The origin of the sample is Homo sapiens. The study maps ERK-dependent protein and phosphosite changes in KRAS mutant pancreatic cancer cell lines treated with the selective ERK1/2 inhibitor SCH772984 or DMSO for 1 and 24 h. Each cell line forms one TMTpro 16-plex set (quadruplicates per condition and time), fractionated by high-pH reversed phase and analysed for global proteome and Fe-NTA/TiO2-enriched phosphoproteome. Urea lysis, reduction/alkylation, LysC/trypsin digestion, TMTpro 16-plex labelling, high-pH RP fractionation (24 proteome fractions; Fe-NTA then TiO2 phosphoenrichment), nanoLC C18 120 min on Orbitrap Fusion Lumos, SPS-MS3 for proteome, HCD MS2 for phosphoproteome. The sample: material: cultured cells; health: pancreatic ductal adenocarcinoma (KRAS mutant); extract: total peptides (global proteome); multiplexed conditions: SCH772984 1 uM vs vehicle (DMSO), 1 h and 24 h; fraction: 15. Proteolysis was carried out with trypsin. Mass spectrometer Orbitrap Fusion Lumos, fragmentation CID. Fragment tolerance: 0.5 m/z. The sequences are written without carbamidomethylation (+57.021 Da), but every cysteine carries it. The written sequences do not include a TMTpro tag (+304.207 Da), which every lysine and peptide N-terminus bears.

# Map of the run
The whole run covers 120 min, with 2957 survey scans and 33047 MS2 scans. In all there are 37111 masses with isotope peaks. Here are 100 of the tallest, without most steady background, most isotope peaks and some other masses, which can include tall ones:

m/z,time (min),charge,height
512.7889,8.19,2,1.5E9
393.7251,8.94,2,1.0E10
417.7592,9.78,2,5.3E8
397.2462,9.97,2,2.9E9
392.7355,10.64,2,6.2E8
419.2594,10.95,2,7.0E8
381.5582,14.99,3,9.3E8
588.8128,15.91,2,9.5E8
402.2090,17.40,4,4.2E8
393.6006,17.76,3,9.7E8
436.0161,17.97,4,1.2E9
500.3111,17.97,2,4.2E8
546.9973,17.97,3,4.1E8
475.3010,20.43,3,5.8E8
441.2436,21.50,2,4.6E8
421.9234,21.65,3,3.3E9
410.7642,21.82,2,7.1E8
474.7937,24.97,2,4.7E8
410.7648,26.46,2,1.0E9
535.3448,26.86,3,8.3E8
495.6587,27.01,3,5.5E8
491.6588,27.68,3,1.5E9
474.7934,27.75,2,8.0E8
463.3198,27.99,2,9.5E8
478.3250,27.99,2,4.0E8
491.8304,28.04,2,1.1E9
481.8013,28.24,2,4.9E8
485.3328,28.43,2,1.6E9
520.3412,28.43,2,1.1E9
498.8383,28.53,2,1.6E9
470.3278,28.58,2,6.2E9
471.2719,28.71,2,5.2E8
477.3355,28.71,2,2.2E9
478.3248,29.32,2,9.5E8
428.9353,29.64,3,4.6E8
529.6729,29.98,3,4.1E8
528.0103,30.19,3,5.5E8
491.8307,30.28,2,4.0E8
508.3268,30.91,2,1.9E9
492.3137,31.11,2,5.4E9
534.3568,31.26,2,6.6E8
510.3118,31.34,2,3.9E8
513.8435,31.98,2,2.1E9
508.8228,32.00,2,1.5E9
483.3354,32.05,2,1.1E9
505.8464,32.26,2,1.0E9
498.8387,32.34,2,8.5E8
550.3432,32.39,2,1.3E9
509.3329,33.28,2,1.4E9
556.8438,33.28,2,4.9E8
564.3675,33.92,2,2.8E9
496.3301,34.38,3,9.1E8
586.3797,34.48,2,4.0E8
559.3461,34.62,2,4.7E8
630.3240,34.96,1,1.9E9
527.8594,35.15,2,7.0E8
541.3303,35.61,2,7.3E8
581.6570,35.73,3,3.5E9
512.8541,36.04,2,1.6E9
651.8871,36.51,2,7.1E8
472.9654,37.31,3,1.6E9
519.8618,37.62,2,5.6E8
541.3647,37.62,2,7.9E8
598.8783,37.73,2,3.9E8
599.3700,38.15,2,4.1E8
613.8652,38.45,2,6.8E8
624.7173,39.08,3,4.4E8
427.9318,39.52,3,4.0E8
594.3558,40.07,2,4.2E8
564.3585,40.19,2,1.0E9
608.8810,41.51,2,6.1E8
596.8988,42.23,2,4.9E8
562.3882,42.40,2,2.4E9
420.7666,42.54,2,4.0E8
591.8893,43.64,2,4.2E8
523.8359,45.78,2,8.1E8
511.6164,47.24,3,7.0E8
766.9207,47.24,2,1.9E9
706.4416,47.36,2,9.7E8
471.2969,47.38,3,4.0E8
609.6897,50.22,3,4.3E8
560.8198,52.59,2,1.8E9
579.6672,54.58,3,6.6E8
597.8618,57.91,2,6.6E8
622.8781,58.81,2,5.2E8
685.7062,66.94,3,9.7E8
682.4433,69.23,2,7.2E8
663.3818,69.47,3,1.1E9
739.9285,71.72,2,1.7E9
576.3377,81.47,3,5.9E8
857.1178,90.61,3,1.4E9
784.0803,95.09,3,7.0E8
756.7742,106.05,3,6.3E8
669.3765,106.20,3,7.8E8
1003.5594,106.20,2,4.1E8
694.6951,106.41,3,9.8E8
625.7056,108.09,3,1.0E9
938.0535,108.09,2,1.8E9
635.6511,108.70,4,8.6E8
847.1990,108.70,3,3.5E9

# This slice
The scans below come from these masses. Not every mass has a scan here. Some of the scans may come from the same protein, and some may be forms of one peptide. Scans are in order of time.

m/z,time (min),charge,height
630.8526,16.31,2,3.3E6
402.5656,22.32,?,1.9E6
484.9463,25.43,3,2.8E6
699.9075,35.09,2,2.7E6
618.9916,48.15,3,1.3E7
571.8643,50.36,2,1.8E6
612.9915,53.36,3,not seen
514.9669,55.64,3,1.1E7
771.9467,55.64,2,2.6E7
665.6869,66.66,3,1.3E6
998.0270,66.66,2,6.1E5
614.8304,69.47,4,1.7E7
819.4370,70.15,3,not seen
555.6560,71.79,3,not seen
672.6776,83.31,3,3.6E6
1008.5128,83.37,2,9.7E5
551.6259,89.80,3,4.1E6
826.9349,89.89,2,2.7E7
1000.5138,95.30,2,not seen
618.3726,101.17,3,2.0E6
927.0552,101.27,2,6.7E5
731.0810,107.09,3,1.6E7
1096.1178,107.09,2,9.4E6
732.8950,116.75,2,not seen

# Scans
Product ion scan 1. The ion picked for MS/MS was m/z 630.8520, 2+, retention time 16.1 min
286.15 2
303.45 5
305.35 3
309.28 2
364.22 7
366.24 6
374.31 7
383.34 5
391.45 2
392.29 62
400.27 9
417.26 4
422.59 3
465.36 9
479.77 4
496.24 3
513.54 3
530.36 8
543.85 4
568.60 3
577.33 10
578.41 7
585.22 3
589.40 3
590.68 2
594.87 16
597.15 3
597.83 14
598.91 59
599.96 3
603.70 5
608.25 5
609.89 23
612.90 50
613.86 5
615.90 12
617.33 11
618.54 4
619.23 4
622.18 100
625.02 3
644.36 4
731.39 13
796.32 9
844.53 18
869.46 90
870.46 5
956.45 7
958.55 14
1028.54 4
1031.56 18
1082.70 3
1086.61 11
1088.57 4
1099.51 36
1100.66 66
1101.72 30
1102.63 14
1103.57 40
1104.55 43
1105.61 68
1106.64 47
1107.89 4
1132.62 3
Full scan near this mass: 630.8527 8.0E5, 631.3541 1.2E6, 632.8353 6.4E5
Assigned peaks:
y3 417.26
y4 530.36
y5 644.36
y7 869.46
b1 392.29
b3 617.33
b4 731.39
b5 844.53
b6 958.55
b7 1086.61
y2-NH3 286.15
y3-NH3 400.27
a1 364.22
a3 589.40
precursor-H2O 2+ 622.18
y7 isotope 870.46
Leading candidate: SPQNLNQR
Conf.: high, 99%

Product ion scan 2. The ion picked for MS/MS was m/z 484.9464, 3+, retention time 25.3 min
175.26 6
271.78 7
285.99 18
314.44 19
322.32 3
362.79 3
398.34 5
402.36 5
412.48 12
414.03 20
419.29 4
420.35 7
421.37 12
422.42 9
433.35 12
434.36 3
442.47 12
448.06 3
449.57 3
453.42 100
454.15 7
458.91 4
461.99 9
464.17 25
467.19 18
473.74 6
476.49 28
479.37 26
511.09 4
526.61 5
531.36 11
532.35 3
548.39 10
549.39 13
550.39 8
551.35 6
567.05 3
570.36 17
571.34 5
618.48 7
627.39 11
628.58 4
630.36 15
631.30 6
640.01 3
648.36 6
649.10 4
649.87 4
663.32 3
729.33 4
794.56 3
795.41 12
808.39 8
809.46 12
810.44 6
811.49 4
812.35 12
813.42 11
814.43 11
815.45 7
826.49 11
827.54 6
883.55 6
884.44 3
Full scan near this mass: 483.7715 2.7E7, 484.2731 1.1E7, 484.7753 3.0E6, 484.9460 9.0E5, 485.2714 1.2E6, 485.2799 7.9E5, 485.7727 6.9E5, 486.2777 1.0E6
Assigned peaks:
y1 175.26
y3 402.36
y4 531.36
y5 630.36
y7 826.49
y7 2+ 414.03
y8 883.55
y8 2+ 442.47
b1 433.35
b2 570.36
b2 2+ 285.99
b3 627.39
b3 2+ 314.44
b5 2+ 412.48
b6 2+ 461.99
b9 2+ 640.01
y7-NH3 809.46
b1 isotope 434.36
y4 isotope 532.35
b2 isotope 571.34
b3 isotope 628.58
y5 isotope 631.30
y7-NH3 isotope 810.44
y7 isotope 827.54
y8 isotope 884.44
Leading candidate: QHGPVVELNR
Conf.: high, 99%

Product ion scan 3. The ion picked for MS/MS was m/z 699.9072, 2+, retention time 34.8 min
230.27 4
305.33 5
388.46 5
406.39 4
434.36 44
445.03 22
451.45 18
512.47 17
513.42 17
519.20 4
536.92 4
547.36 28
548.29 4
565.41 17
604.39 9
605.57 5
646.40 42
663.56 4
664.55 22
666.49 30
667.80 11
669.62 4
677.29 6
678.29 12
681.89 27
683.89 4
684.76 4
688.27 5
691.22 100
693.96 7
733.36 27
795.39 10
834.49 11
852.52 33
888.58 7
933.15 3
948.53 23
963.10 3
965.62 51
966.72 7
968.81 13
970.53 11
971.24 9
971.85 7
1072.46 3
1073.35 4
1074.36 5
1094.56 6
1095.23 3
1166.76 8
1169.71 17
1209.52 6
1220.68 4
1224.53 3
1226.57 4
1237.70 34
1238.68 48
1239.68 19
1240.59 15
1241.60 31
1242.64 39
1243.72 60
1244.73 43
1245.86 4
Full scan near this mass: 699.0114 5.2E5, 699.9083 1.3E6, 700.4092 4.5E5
Assigned peaks:
y1 451.45
y2 565.41
y3 666.49
y4 795.39
y5 852.52
y6 965.62
b1 434.36
b2 547.36
b3 604.39
b4 733.36
b5 834.49
b6 948.53
a1 406.39
precursor-H2O 2+ 691.22
y6 isotope 966.72
Leading candidate: ELGETNK
Conf.: high, 99%

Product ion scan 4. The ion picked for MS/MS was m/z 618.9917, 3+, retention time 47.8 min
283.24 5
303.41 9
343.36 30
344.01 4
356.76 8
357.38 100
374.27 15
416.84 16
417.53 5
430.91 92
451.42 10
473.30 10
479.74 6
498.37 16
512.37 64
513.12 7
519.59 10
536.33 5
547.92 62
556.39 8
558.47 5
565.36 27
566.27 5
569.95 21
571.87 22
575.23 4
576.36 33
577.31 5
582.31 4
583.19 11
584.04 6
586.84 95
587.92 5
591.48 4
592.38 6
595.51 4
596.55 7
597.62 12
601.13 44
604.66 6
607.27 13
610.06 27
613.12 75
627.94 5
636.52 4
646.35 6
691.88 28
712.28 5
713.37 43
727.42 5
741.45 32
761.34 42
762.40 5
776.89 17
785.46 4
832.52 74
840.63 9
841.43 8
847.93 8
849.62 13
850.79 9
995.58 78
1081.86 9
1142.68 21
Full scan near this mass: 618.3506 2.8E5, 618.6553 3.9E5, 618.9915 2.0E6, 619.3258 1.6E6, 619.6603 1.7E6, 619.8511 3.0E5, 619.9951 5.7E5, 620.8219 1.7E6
Assigned peaks:
y2 303.41
y3 374.27
y4 473.30
y5 601.13
y6 761.34
y7 832.52
y7 2+ 416.84
y8 995.58
y8 2+ 498.37
y9 1142.68
y9 2+ 571.87
b2 519.59
b3 576.36
b4 713.37
b4 2+ 357.38
b5 2+ 430.91
b6 2+ 512.37
b7 2+ 547.92
b8 2+ 627.94
b9 2+ 691.88
b10 2+ 741.45
b11 2+ 776.89
b3-H2O 558.47
precursor-H2O 3+ 613.12
b3 isotope 577.31
y6 isotope 762.40
Leading candidate: ITGHFYACQVAQR
Conf.: high, 99%

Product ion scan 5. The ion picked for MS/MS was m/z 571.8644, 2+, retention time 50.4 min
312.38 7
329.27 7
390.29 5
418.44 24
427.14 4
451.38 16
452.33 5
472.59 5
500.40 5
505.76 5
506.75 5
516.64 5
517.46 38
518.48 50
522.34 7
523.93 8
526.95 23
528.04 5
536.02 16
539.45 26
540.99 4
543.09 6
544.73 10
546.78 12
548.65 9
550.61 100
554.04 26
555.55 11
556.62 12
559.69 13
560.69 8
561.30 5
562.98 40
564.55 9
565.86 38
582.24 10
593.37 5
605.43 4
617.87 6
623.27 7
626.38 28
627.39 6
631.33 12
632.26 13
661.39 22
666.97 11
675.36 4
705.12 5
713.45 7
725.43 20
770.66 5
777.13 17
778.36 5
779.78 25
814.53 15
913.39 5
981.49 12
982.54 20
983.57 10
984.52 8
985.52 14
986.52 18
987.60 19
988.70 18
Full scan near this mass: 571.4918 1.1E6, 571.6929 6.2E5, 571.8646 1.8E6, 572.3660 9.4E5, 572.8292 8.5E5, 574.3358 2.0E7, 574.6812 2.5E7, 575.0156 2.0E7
Assigned peaks:
y3 329.27
y6 626.38
y7 725.43
b1 418.44
b2 517.46
b4 713.45
b5 814.53
a1 390.29
precursor-H2O 2+ 562.98
y6 isotope 627.39
Leading candidate: LVPVTPGR
Conf.: fairly high, 90%

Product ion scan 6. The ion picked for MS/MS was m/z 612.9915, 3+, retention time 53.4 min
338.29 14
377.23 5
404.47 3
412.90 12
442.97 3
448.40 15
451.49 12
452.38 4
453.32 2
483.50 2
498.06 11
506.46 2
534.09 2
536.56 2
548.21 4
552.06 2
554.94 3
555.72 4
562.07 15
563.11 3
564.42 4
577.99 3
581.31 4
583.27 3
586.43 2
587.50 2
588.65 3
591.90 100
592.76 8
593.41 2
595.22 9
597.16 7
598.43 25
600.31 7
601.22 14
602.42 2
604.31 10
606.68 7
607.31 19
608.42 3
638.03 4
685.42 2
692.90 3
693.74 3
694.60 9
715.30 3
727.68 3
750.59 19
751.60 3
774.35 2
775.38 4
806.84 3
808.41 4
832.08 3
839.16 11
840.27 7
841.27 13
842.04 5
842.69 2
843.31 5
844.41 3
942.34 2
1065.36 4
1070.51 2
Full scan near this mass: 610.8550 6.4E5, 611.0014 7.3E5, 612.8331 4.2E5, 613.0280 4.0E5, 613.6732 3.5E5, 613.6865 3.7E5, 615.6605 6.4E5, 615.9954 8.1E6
Assigned peaks:
y2 338.29
y5 715.30
y6 843.31
y7 942.34
y10 2+ 600.31
b5 2+ 412.90
b6 2+ 448.40
b7 2+ 498.06
b8 2+ 562.07
b10 2+ 692.90
b11 2+ 750.59
b12 2+ 832.08
precursor-H2O 3+ 607.31
y6 isotope 844.41
Leading candidate: VPHN(deam)AAVQVYDYR
Conf.: fairly high, 95%

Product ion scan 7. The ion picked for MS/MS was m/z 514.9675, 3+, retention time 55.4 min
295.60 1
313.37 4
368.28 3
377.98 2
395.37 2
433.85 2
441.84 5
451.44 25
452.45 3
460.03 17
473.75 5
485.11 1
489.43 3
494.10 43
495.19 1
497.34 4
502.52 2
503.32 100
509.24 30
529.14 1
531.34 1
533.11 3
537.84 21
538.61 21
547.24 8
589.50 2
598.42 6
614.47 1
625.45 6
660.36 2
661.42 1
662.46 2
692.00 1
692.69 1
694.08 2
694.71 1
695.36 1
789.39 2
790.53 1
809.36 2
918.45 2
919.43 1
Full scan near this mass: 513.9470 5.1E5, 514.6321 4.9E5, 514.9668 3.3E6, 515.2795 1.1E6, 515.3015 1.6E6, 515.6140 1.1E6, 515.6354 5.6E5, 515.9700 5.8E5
Assigned peaks:
y1 451.44
y3 625.45
y3 2+ 313.37
y4 2+ 377.98
b3 660.36
b4 789.39
b4 2+ 395.37
b5 2+ 460.03
b7 2+ 547.24
b6-H2O 2+ 494.10
b7-H2O 2+ 537.84
b6 2+ or a2 503.32
y2 or b7-NH3 2+ 538.61
precursor-H2O 3+ 509.24
y1 isotope 452.45
b3 isotope 661.42
Leading candidate: LLEEESSK
Conf.: high, 98%

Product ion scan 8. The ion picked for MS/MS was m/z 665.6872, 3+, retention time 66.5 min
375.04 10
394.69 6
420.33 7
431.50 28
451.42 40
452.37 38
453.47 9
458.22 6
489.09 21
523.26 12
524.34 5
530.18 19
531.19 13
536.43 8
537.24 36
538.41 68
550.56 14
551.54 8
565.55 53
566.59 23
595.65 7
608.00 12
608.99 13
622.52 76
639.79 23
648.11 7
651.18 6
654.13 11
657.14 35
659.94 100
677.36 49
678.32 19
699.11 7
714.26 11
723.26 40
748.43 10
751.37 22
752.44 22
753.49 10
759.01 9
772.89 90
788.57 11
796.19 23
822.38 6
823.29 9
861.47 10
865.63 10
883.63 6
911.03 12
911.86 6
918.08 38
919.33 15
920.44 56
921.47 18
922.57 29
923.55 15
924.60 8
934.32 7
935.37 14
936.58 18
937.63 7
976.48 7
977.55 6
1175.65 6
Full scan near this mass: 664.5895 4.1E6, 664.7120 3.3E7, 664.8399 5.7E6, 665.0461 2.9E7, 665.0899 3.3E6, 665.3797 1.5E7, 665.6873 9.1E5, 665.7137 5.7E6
Assigned peaks:
y4 523.26
y6 677.36
y8 920.44
y14 2+ 759.01
b5 748.43
b6 861.47
b7 976.48
b8 2+ 538.41
b13 2+ 772.89
b15 2+ 911.03
a2 451.42
y4 isotope 524.34
y6 isotope 678.32
y8 isotope 921.47
Leading candidate: SSVVALDVDQPGANYR
Conf.: high, 99%

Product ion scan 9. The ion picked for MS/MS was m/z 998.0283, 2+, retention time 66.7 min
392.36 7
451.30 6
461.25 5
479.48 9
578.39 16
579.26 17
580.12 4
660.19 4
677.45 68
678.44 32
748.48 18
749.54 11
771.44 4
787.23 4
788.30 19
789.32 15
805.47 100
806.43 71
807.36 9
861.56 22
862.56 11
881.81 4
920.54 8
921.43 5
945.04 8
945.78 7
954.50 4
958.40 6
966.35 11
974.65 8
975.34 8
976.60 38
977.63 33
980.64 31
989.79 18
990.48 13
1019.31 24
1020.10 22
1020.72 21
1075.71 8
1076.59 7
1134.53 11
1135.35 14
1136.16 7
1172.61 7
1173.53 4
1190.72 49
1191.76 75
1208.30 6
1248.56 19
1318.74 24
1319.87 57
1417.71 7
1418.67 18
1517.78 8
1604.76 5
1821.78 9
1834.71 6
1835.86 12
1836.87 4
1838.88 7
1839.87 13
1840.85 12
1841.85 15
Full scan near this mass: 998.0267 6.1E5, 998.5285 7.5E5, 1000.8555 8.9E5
The same neutral mass as scan 8, at another charge and at about the same time. Recurring here: that scan's b5, b6, b7 and y8.
Assigned peaks:
y7 805.47
y8 920.54
y10 1134.53
y13 1417.71
b1 392.36
b2 479.48
b3 578.39
b5 748.48
b6 861.56
b7 976.60
b8 1075.71
b9 1190.72
y7-NH3 788.30
b9-H2O 1172.61
a2 451.30
b4 or y6 677.45
b10 or y12 1318.74
b5 isotope 749.54
b6 isotope 862.56
y8 isotope 921.43
b8 isotope 1076.59
b9-H2O isotope 1173.53
Leading candidate: SSVVALDVDQPGANYR
Conf.: high, 99%

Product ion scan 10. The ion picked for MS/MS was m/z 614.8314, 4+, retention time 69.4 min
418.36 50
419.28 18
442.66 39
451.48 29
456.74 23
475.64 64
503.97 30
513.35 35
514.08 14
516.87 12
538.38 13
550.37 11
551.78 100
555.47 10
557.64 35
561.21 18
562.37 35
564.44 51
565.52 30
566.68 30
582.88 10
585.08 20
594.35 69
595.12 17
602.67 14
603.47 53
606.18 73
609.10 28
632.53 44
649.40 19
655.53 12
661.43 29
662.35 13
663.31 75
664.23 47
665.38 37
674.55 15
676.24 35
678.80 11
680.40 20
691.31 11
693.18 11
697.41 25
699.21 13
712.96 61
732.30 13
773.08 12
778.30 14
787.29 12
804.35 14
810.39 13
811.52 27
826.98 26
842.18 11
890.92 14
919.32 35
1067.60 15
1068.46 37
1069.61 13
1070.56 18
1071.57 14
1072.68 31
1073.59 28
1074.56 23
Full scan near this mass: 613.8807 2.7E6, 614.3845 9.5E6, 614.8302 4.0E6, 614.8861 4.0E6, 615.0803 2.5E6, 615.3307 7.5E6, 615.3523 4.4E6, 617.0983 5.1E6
Assigned peaks:
y5 562.37
y6 676.24
y7 804.35
y8 919.32
y9 2+ 516.87
y10 2+ 566.68
y12 2+ 691.31
y13 2+ 773.08
b1 418.36
b6 2+ 538.38
b9 2+ 712.96
b11 2+ 826.98
b13 3+ 632.53
b1 isotope 419.28
Leading candidate: IPPYHYIHVLDQNSNVSR
Conf.: high, 99%

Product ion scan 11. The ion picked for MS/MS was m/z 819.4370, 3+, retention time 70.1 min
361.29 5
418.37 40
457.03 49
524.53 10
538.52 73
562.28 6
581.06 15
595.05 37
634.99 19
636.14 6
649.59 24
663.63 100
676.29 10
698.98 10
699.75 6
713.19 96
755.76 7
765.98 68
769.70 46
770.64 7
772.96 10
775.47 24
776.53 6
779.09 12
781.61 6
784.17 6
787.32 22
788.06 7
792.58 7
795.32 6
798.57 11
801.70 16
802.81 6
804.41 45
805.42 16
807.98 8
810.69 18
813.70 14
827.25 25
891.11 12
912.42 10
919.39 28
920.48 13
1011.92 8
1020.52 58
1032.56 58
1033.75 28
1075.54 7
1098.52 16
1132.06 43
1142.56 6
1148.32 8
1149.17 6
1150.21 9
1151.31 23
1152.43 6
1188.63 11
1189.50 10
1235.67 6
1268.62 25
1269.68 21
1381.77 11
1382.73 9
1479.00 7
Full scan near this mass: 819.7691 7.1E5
Same neutral mass as scan 10, in a different charge state. Recurring here: scan 10's b6 2+, b9 2+, b11 2+, y5, y6, y7, y8 and y13 2+.
Assigned peaks:
y3 361.29
y5 562.28
y6 676.29
y7 804.41
y8 919.39
y9 1032.56
y11 1268.62
y11 2+ 634.99
y12 1381.77
y13 2+ 772.96
b1 418.37
b4 775.47
b5 912.42
b5 2+ 457.03
b6 1075.54
b6 2+ 538.52
b7 1188.63
b7 2+ 595.05
b8 2+ 663.63
b9 2+ 713.19
b10 2+ 769.70
b11 2+ 827.25
b12 2+ 891.11
b16 2+ 1098.52
y7-NH3 787.32
precursor-H2O 3+ 813.70
b4 isotope 776.53
y7 isotope 805.42
y8 isotope 920.48
y9 isotope 1033.75
y11 isotope 1269.68
y12 isotope 1382.73
Leading candidate: IPPYHYIHVLDQNSNVSR
Conf.: high, 99%

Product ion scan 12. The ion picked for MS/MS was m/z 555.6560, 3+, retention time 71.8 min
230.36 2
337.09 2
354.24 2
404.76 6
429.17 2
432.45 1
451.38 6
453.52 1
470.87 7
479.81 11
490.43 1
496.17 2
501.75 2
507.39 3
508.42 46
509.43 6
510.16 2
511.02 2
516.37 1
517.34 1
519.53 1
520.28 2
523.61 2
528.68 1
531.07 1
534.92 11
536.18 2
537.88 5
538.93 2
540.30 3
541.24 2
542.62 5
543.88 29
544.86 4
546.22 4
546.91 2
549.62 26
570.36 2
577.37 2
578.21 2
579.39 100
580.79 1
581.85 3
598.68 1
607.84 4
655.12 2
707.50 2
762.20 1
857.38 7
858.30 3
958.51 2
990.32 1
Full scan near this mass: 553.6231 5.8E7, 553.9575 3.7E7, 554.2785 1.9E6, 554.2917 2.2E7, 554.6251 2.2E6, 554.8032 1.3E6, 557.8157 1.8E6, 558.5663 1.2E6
Assigned peaks:
y1 451.38
y2 508.42
y3 579.39
y4 707.50
y4 2+ 354.24
y5 2+ 404.76
b4 857.38
b5 2+ 479.81
b6 2+ 543.88
b5-H2O 2+ 470.87
b6-H2O 2+ 534.92
precursor-H2O 3+ 549.62
y2 isotope 509.43
b4 isotope 858.30
Leading candidate: FYLETQAGK
Conf.: high, 98%

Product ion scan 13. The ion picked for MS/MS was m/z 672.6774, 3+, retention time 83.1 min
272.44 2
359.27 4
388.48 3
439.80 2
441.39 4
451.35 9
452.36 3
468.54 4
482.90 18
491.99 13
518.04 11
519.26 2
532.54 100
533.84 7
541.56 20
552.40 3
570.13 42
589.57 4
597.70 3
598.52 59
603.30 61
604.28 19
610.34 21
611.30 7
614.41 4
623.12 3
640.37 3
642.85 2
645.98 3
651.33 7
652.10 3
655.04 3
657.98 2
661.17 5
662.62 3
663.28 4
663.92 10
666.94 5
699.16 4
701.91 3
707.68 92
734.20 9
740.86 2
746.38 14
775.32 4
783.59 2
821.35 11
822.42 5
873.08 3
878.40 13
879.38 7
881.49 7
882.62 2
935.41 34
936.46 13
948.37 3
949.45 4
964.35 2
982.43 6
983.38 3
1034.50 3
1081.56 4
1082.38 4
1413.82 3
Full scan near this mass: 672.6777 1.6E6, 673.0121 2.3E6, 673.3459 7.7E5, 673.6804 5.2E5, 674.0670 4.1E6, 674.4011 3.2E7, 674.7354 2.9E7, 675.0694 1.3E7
Assigned peaks:
y3 359.27
y5 603.30
y7 821.35
y8 878.40
y8 2+ 439.80
y9 935.41
y10 1034.50
y10 2+ 518.04
b4 734.20
b5 881.49
b6 982.43
b6 2+ 491.99
b7 1081.56
b7 2+ 541.56
b8 2+ 570.13
b9 2+ 598.52
b11 1413.82
b11 2+ 707.68
b14 2+ 873.08
y5 isotope 604.28
y7 isotope 822.42
y8 isotope 879.38
b5 isotope 882.62
y9 isotope 936.46
b6 isotope 983.38
Leading candidate: DVTNFTVGGFAPM(ox)SPR
Conf.: high, 99%

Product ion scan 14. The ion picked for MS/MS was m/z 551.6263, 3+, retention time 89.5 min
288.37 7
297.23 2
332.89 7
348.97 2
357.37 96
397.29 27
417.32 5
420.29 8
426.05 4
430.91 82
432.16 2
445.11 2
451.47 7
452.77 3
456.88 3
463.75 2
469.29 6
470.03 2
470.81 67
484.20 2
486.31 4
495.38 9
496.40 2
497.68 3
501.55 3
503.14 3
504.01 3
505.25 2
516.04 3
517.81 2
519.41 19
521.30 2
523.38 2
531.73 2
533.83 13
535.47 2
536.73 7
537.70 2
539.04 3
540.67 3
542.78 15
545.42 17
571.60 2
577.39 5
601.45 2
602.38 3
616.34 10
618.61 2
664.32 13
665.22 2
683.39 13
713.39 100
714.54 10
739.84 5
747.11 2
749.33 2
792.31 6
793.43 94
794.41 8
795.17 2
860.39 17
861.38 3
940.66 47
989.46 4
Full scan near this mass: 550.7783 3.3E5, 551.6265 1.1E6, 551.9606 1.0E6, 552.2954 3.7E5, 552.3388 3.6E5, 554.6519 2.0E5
Assigned peaks:
y2 288.37
y3 417.32
y4 545.42
y5 616.34
y6 713.39
y6 2+ 357.37
y7 860.39
y7 2+ 430.91
y8 989.46
y8 2+ 495.38
b1 420.29
b3 664.32
b4 793.43
b4 2+ 397.29
b5 940.66
b5 2+ 470.81
b6 2+ 519.41
b9 2+ 683.39
y9-H2O 2+ 542.78
a2 523.38
b3 isotope 665.22
y6 isotope 714.54
b4 isotope 794.41
y7 isotope 861.38
Leading candidate: DMLEFPAQELR
Conf.: high, 99%

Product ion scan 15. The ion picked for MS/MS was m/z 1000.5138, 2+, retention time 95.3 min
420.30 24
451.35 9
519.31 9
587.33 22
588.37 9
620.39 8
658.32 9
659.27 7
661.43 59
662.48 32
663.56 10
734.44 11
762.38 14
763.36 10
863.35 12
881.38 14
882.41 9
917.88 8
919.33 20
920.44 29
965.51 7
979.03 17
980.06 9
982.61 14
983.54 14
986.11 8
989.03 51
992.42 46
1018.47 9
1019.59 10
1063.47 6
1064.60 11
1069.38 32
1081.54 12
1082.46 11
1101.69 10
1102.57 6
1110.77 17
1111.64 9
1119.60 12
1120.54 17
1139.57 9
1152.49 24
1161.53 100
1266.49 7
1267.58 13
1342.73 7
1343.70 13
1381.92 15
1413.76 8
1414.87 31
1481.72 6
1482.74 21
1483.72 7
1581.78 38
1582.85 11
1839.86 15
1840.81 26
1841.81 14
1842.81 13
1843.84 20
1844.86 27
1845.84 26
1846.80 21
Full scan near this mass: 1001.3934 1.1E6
Compared with scan 13, the neutral mass is about 16.00 Da lighter. The peaks in common include scan 13's b4, b5, b6, b7 and b11. Shifted by that mass: scan 13's y5 to 587.33, y9 to 919.33, y10 to 1018.47.
Assigned peaks:
y5 587.33
y6 658.32
y9 919.33
y10 1018.47
y11 1119.60
y12 1266.49
y14 1481.72
b1 420.30
b2 519.31
b3 620.39
b4 734.44
b5 881.38
b6 982.61
b7 1081.54
b10 1342.73
b11 1413.76
y11-H2O 1101.69
b5-H2O 863.35
b6-NH3 965.51
b7-H2O 1063.47
b7-NH3 1064.60
b8-H2O 1120.54
precursor-NH3 2+ 992.42
y5 isotope 588.37
b5 isotope 882.41
Leading candidate: DVTNFTVGGFAPMSPR
Conf.: high, 99%

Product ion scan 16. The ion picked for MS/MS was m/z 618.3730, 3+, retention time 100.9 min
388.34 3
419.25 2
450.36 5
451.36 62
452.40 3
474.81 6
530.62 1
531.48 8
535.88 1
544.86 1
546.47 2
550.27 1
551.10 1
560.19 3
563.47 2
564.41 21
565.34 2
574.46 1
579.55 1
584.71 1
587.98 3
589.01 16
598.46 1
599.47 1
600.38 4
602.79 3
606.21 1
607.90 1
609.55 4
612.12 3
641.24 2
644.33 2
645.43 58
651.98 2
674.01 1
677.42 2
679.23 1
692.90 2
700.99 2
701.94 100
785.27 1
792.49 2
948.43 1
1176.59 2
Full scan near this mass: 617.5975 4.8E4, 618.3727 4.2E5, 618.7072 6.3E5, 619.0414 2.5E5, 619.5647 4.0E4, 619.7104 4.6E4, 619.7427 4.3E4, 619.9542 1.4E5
Assigned peaks:
y1 451.36
y2 564.41
y3 677.42
y4 792.49
b6 2+ 474.81
b7 2+ 531.48
b8 1176.59
b8 2+ 589.01
b9 2+ 645.43
b10 2+ 701.94
y2-H2O 546.47
b3-NH3 600.38
b10-H2O 2+ 692.90
y1 isotope 452.40
y2 isotope 565.34
Leading candidate: NPTPAYLDLLK
Conf.: high, 99%

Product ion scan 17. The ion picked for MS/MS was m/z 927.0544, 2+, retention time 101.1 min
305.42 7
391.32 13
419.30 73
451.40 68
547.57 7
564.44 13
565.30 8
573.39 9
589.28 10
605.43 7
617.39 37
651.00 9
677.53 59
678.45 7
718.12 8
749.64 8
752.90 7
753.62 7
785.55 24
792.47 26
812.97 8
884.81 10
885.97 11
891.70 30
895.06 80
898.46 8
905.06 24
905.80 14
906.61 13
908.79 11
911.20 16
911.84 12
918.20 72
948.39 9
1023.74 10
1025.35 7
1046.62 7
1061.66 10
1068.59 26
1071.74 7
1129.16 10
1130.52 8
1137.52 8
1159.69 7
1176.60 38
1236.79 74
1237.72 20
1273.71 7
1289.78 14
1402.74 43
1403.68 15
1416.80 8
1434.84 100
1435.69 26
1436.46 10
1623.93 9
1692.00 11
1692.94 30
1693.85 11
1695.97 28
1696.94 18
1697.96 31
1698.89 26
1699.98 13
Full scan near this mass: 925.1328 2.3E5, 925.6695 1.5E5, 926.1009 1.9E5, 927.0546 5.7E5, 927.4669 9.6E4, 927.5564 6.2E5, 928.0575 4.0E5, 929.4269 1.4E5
Same neutral mass as scan 16, at another charge and at about the same time. The peaks in common include scan 16's b8, y1, y2, y3 and y4.
Assigned peaks:
y1 451.40
y2 564.44
y3 677.53
y4 792.47
y5 905.80
y6 1068.59
y8 1236.79
y10 1434.84
y10 2+ 718.12
b1 419.30
b3 617.39
b5 785.55
b6 948.39
b7 1061.66
b8 1176.60
b9 1289.78
b10 1402.74
y10-H2O 1416.80
b8-NH3 1159.69
a1 391.32
a3 589.28
precursor-H2O 2+ 918.20
y3 isotope 678.45
y8 isotope 1237.72
b10 isotope 1403.68
y10 isotope 1435.69
Leading candidate: NPTPAYLDLLK
Conf.: high, 99%

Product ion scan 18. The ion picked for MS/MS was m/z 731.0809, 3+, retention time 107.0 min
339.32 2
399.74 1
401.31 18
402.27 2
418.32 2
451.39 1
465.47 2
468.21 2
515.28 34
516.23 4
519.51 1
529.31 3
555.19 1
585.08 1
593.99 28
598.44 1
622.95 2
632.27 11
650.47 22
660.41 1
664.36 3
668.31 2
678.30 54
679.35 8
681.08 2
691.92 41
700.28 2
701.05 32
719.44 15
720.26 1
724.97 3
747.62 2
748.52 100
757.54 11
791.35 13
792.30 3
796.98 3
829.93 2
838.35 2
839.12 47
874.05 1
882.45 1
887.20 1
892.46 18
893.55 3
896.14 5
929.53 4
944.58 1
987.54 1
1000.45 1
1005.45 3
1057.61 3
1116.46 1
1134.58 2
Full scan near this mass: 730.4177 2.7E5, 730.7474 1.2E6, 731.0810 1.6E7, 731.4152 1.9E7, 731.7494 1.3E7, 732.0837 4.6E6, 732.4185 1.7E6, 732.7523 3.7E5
Assigned peaks:
y3 401.31
y4 515.28
y5 678.30
y6 791.35
y7 892.46
y8 1005.45
y9 1134.58
b4 719.44
b6 929.53
b7 1057.61
b7 2+ 529.31
b8 2+ 593.99
b9 2+ 650.47
b10 2+ 701.05
b11 2+ 757.54
b12 2+ 839.12
b13 2+ 896.14
b10-H2O 2+ 691.92
b11-H2O 2+ 748.52
y10 2+ or b3 632.27
y3 isotope 402.27
y4 isotope 516.23
b4 isotope 720.26
y6 isotope 792.30
y7 isotope 893.55
Leading candidate: ITISPLQELTLYNPER
Conf.: high, 99%

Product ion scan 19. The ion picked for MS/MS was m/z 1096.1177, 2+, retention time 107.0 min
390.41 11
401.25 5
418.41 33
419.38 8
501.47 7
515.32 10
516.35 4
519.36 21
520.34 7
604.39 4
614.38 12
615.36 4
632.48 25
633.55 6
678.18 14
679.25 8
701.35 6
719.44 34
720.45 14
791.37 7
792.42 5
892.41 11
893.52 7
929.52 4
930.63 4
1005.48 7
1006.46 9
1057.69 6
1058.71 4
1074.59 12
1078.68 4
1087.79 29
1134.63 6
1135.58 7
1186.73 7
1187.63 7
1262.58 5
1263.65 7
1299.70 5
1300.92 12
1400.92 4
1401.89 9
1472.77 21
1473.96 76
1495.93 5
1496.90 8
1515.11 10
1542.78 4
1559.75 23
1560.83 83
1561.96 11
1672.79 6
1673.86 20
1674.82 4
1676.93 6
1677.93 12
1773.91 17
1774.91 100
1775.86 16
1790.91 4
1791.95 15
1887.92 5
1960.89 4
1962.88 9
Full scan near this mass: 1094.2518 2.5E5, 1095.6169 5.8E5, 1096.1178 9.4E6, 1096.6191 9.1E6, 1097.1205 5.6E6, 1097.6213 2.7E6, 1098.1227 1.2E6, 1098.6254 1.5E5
Same neutral mass as scan 18, at another charge and at about the same time. Recurring here: scan 18's b7, y3, y4, y5, y6, y7, y8 and y9.
Assigned peaks:
y3 401.25
y4 515.32
y5 678.18
y6 791.37
y7 892.41
y8 1005.48
y9 1134.63
y10 1262.58
y12 1472.77
y13 1559.75
y14 1672.79
y15 1773.91
b1 418.41
b2 519.36
b3 632.48
b4 719.44
b6 929.52
b7 1057.69
b8 1186.73
b9 1299.70
b10 1400.92
b12 1676.93
b13 1790.91
b14 1887.92
y13-NH3 1542.78
b3-H2O 614.38
b4-H2O 701.35
b11-H2O 1495.93
b11-NH3 1496.90
a1 390.41
a3 604.39
b1 isotope 419.38
y4 isotope 516.35
b2 isotope 520.34
b3 isotope 633.55
y5 isotope 679.25
b4 isotope 720.45
y6 isotope 792.42
y7 isotope 893.52
b7 isotope 1058.71
b8 isotope 1187.63
Leading candidate: ITISPLQELTLYNPER
Conf.: high, 99%

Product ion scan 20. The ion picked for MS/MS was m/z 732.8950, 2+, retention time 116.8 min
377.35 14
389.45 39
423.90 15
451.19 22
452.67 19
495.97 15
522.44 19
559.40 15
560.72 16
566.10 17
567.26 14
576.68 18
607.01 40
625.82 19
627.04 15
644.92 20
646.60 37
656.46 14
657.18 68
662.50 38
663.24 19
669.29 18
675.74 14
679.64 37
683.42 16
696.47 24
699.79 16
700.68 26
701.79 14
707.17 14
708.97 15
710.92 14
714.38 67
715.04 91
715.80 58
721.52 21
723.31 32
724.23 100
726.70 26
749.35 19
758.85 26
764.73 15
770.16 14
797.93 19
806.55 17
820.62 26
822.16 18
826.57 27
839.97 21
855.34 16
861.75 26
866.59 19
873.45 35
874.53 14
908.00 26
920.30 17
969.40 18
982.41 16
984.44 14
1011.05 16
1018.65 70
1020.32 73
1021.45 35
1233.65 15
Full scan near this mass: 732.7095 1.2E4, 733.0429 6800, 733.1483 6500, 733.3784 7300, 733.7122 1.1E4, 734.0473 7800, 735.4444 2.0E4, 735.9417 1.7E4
Assigned peaks: none made
Leading candidate: no reliable match

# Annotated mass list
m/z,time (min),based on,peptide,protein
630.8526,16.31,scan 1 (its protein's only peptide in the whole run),SPQNLNQR,ZMYM2 (rests on one peptide)
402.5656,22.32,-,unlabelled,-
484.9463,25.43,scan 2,QHGPVVELNR,HERC2
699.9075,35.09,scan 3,ELGETNK,ZNF217
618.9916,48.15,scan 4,ITGHFYACQVAQR,IGF2BP3
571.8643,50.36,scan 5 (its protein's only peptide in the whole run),LVPVTPGR,CLP1 (rests on one peptide)
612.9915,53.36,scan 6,VPHN(deam)AAVQVYDYR,MVP
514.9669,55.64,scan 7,LLEEESSK,SWAP70
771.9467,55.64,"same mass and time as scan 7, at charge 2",LLEEESSK,SWAP70
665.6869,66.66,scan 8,SSVVALDVDQPGANYR,ZNF217
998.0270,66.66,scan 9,SSVVALDVDQPGANYR,ZNF217
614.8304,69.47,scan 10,IPPYHYIHVLDQNSNVSR,MVP
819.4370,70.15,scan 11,IPPYHYIHVLDQNSNVSR,MVP
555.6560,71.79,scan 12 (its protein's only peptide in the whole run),FYLETQAGK,CIT (rests on one peptide)
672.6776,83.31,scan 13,DVTNFTVGGFAPM(ox)SPR,SUPT5H
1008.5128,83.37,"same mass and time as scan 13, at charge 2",DVTNFTVGGFAPM(ox)SPR,SUPT5H
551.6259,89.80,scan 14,DMLEFPAQELR,SUPT5H
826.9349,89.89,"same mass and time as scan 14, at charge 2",DMLEFPAQELR,SUPT5H
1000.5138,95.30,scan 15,DVTNFTVGGFAPMSPR,SUPT5H
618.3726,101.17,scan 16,NPTPAYLDLLK,ZNF217
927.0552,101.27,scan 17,NPTPAYLDLLK,ZNF217
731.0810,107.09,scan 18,ITISPLQELTLYNPER,IGF2BP3
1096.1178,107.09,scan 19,ITISPLQELTLYNPER,IGF2BP3
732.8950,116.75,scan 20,unlabelled,-

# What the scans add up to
- Scans 3, 8, 9, 16 and 17: 3 peptides of Zinc finger protein 217 (ZNF217, O75362). These scans cover residues 332-338, 617-627 and 922-937 of its 1048 residues.
- Scans 4, 18 and 19: 2 peptides of Insulin-like growth factor 2 mRNA-binding protein 3 (IGF2BP3, O00425). These scans cover residues 310-325 and 539-551 of its 579 residues.
- Scans 6, 10 and 11: 2 peptides of Major vault protein (MVP, Q14764). These scans cover residues 10-27 and 462-474 of its 893 residues.
- Scans 13, 14 and 15: 2 peptides of Transcription elongation factor SPT5 (SUPT5H, O00267). These scans cover residues 459-469 and 653-668 of its 1087 residues.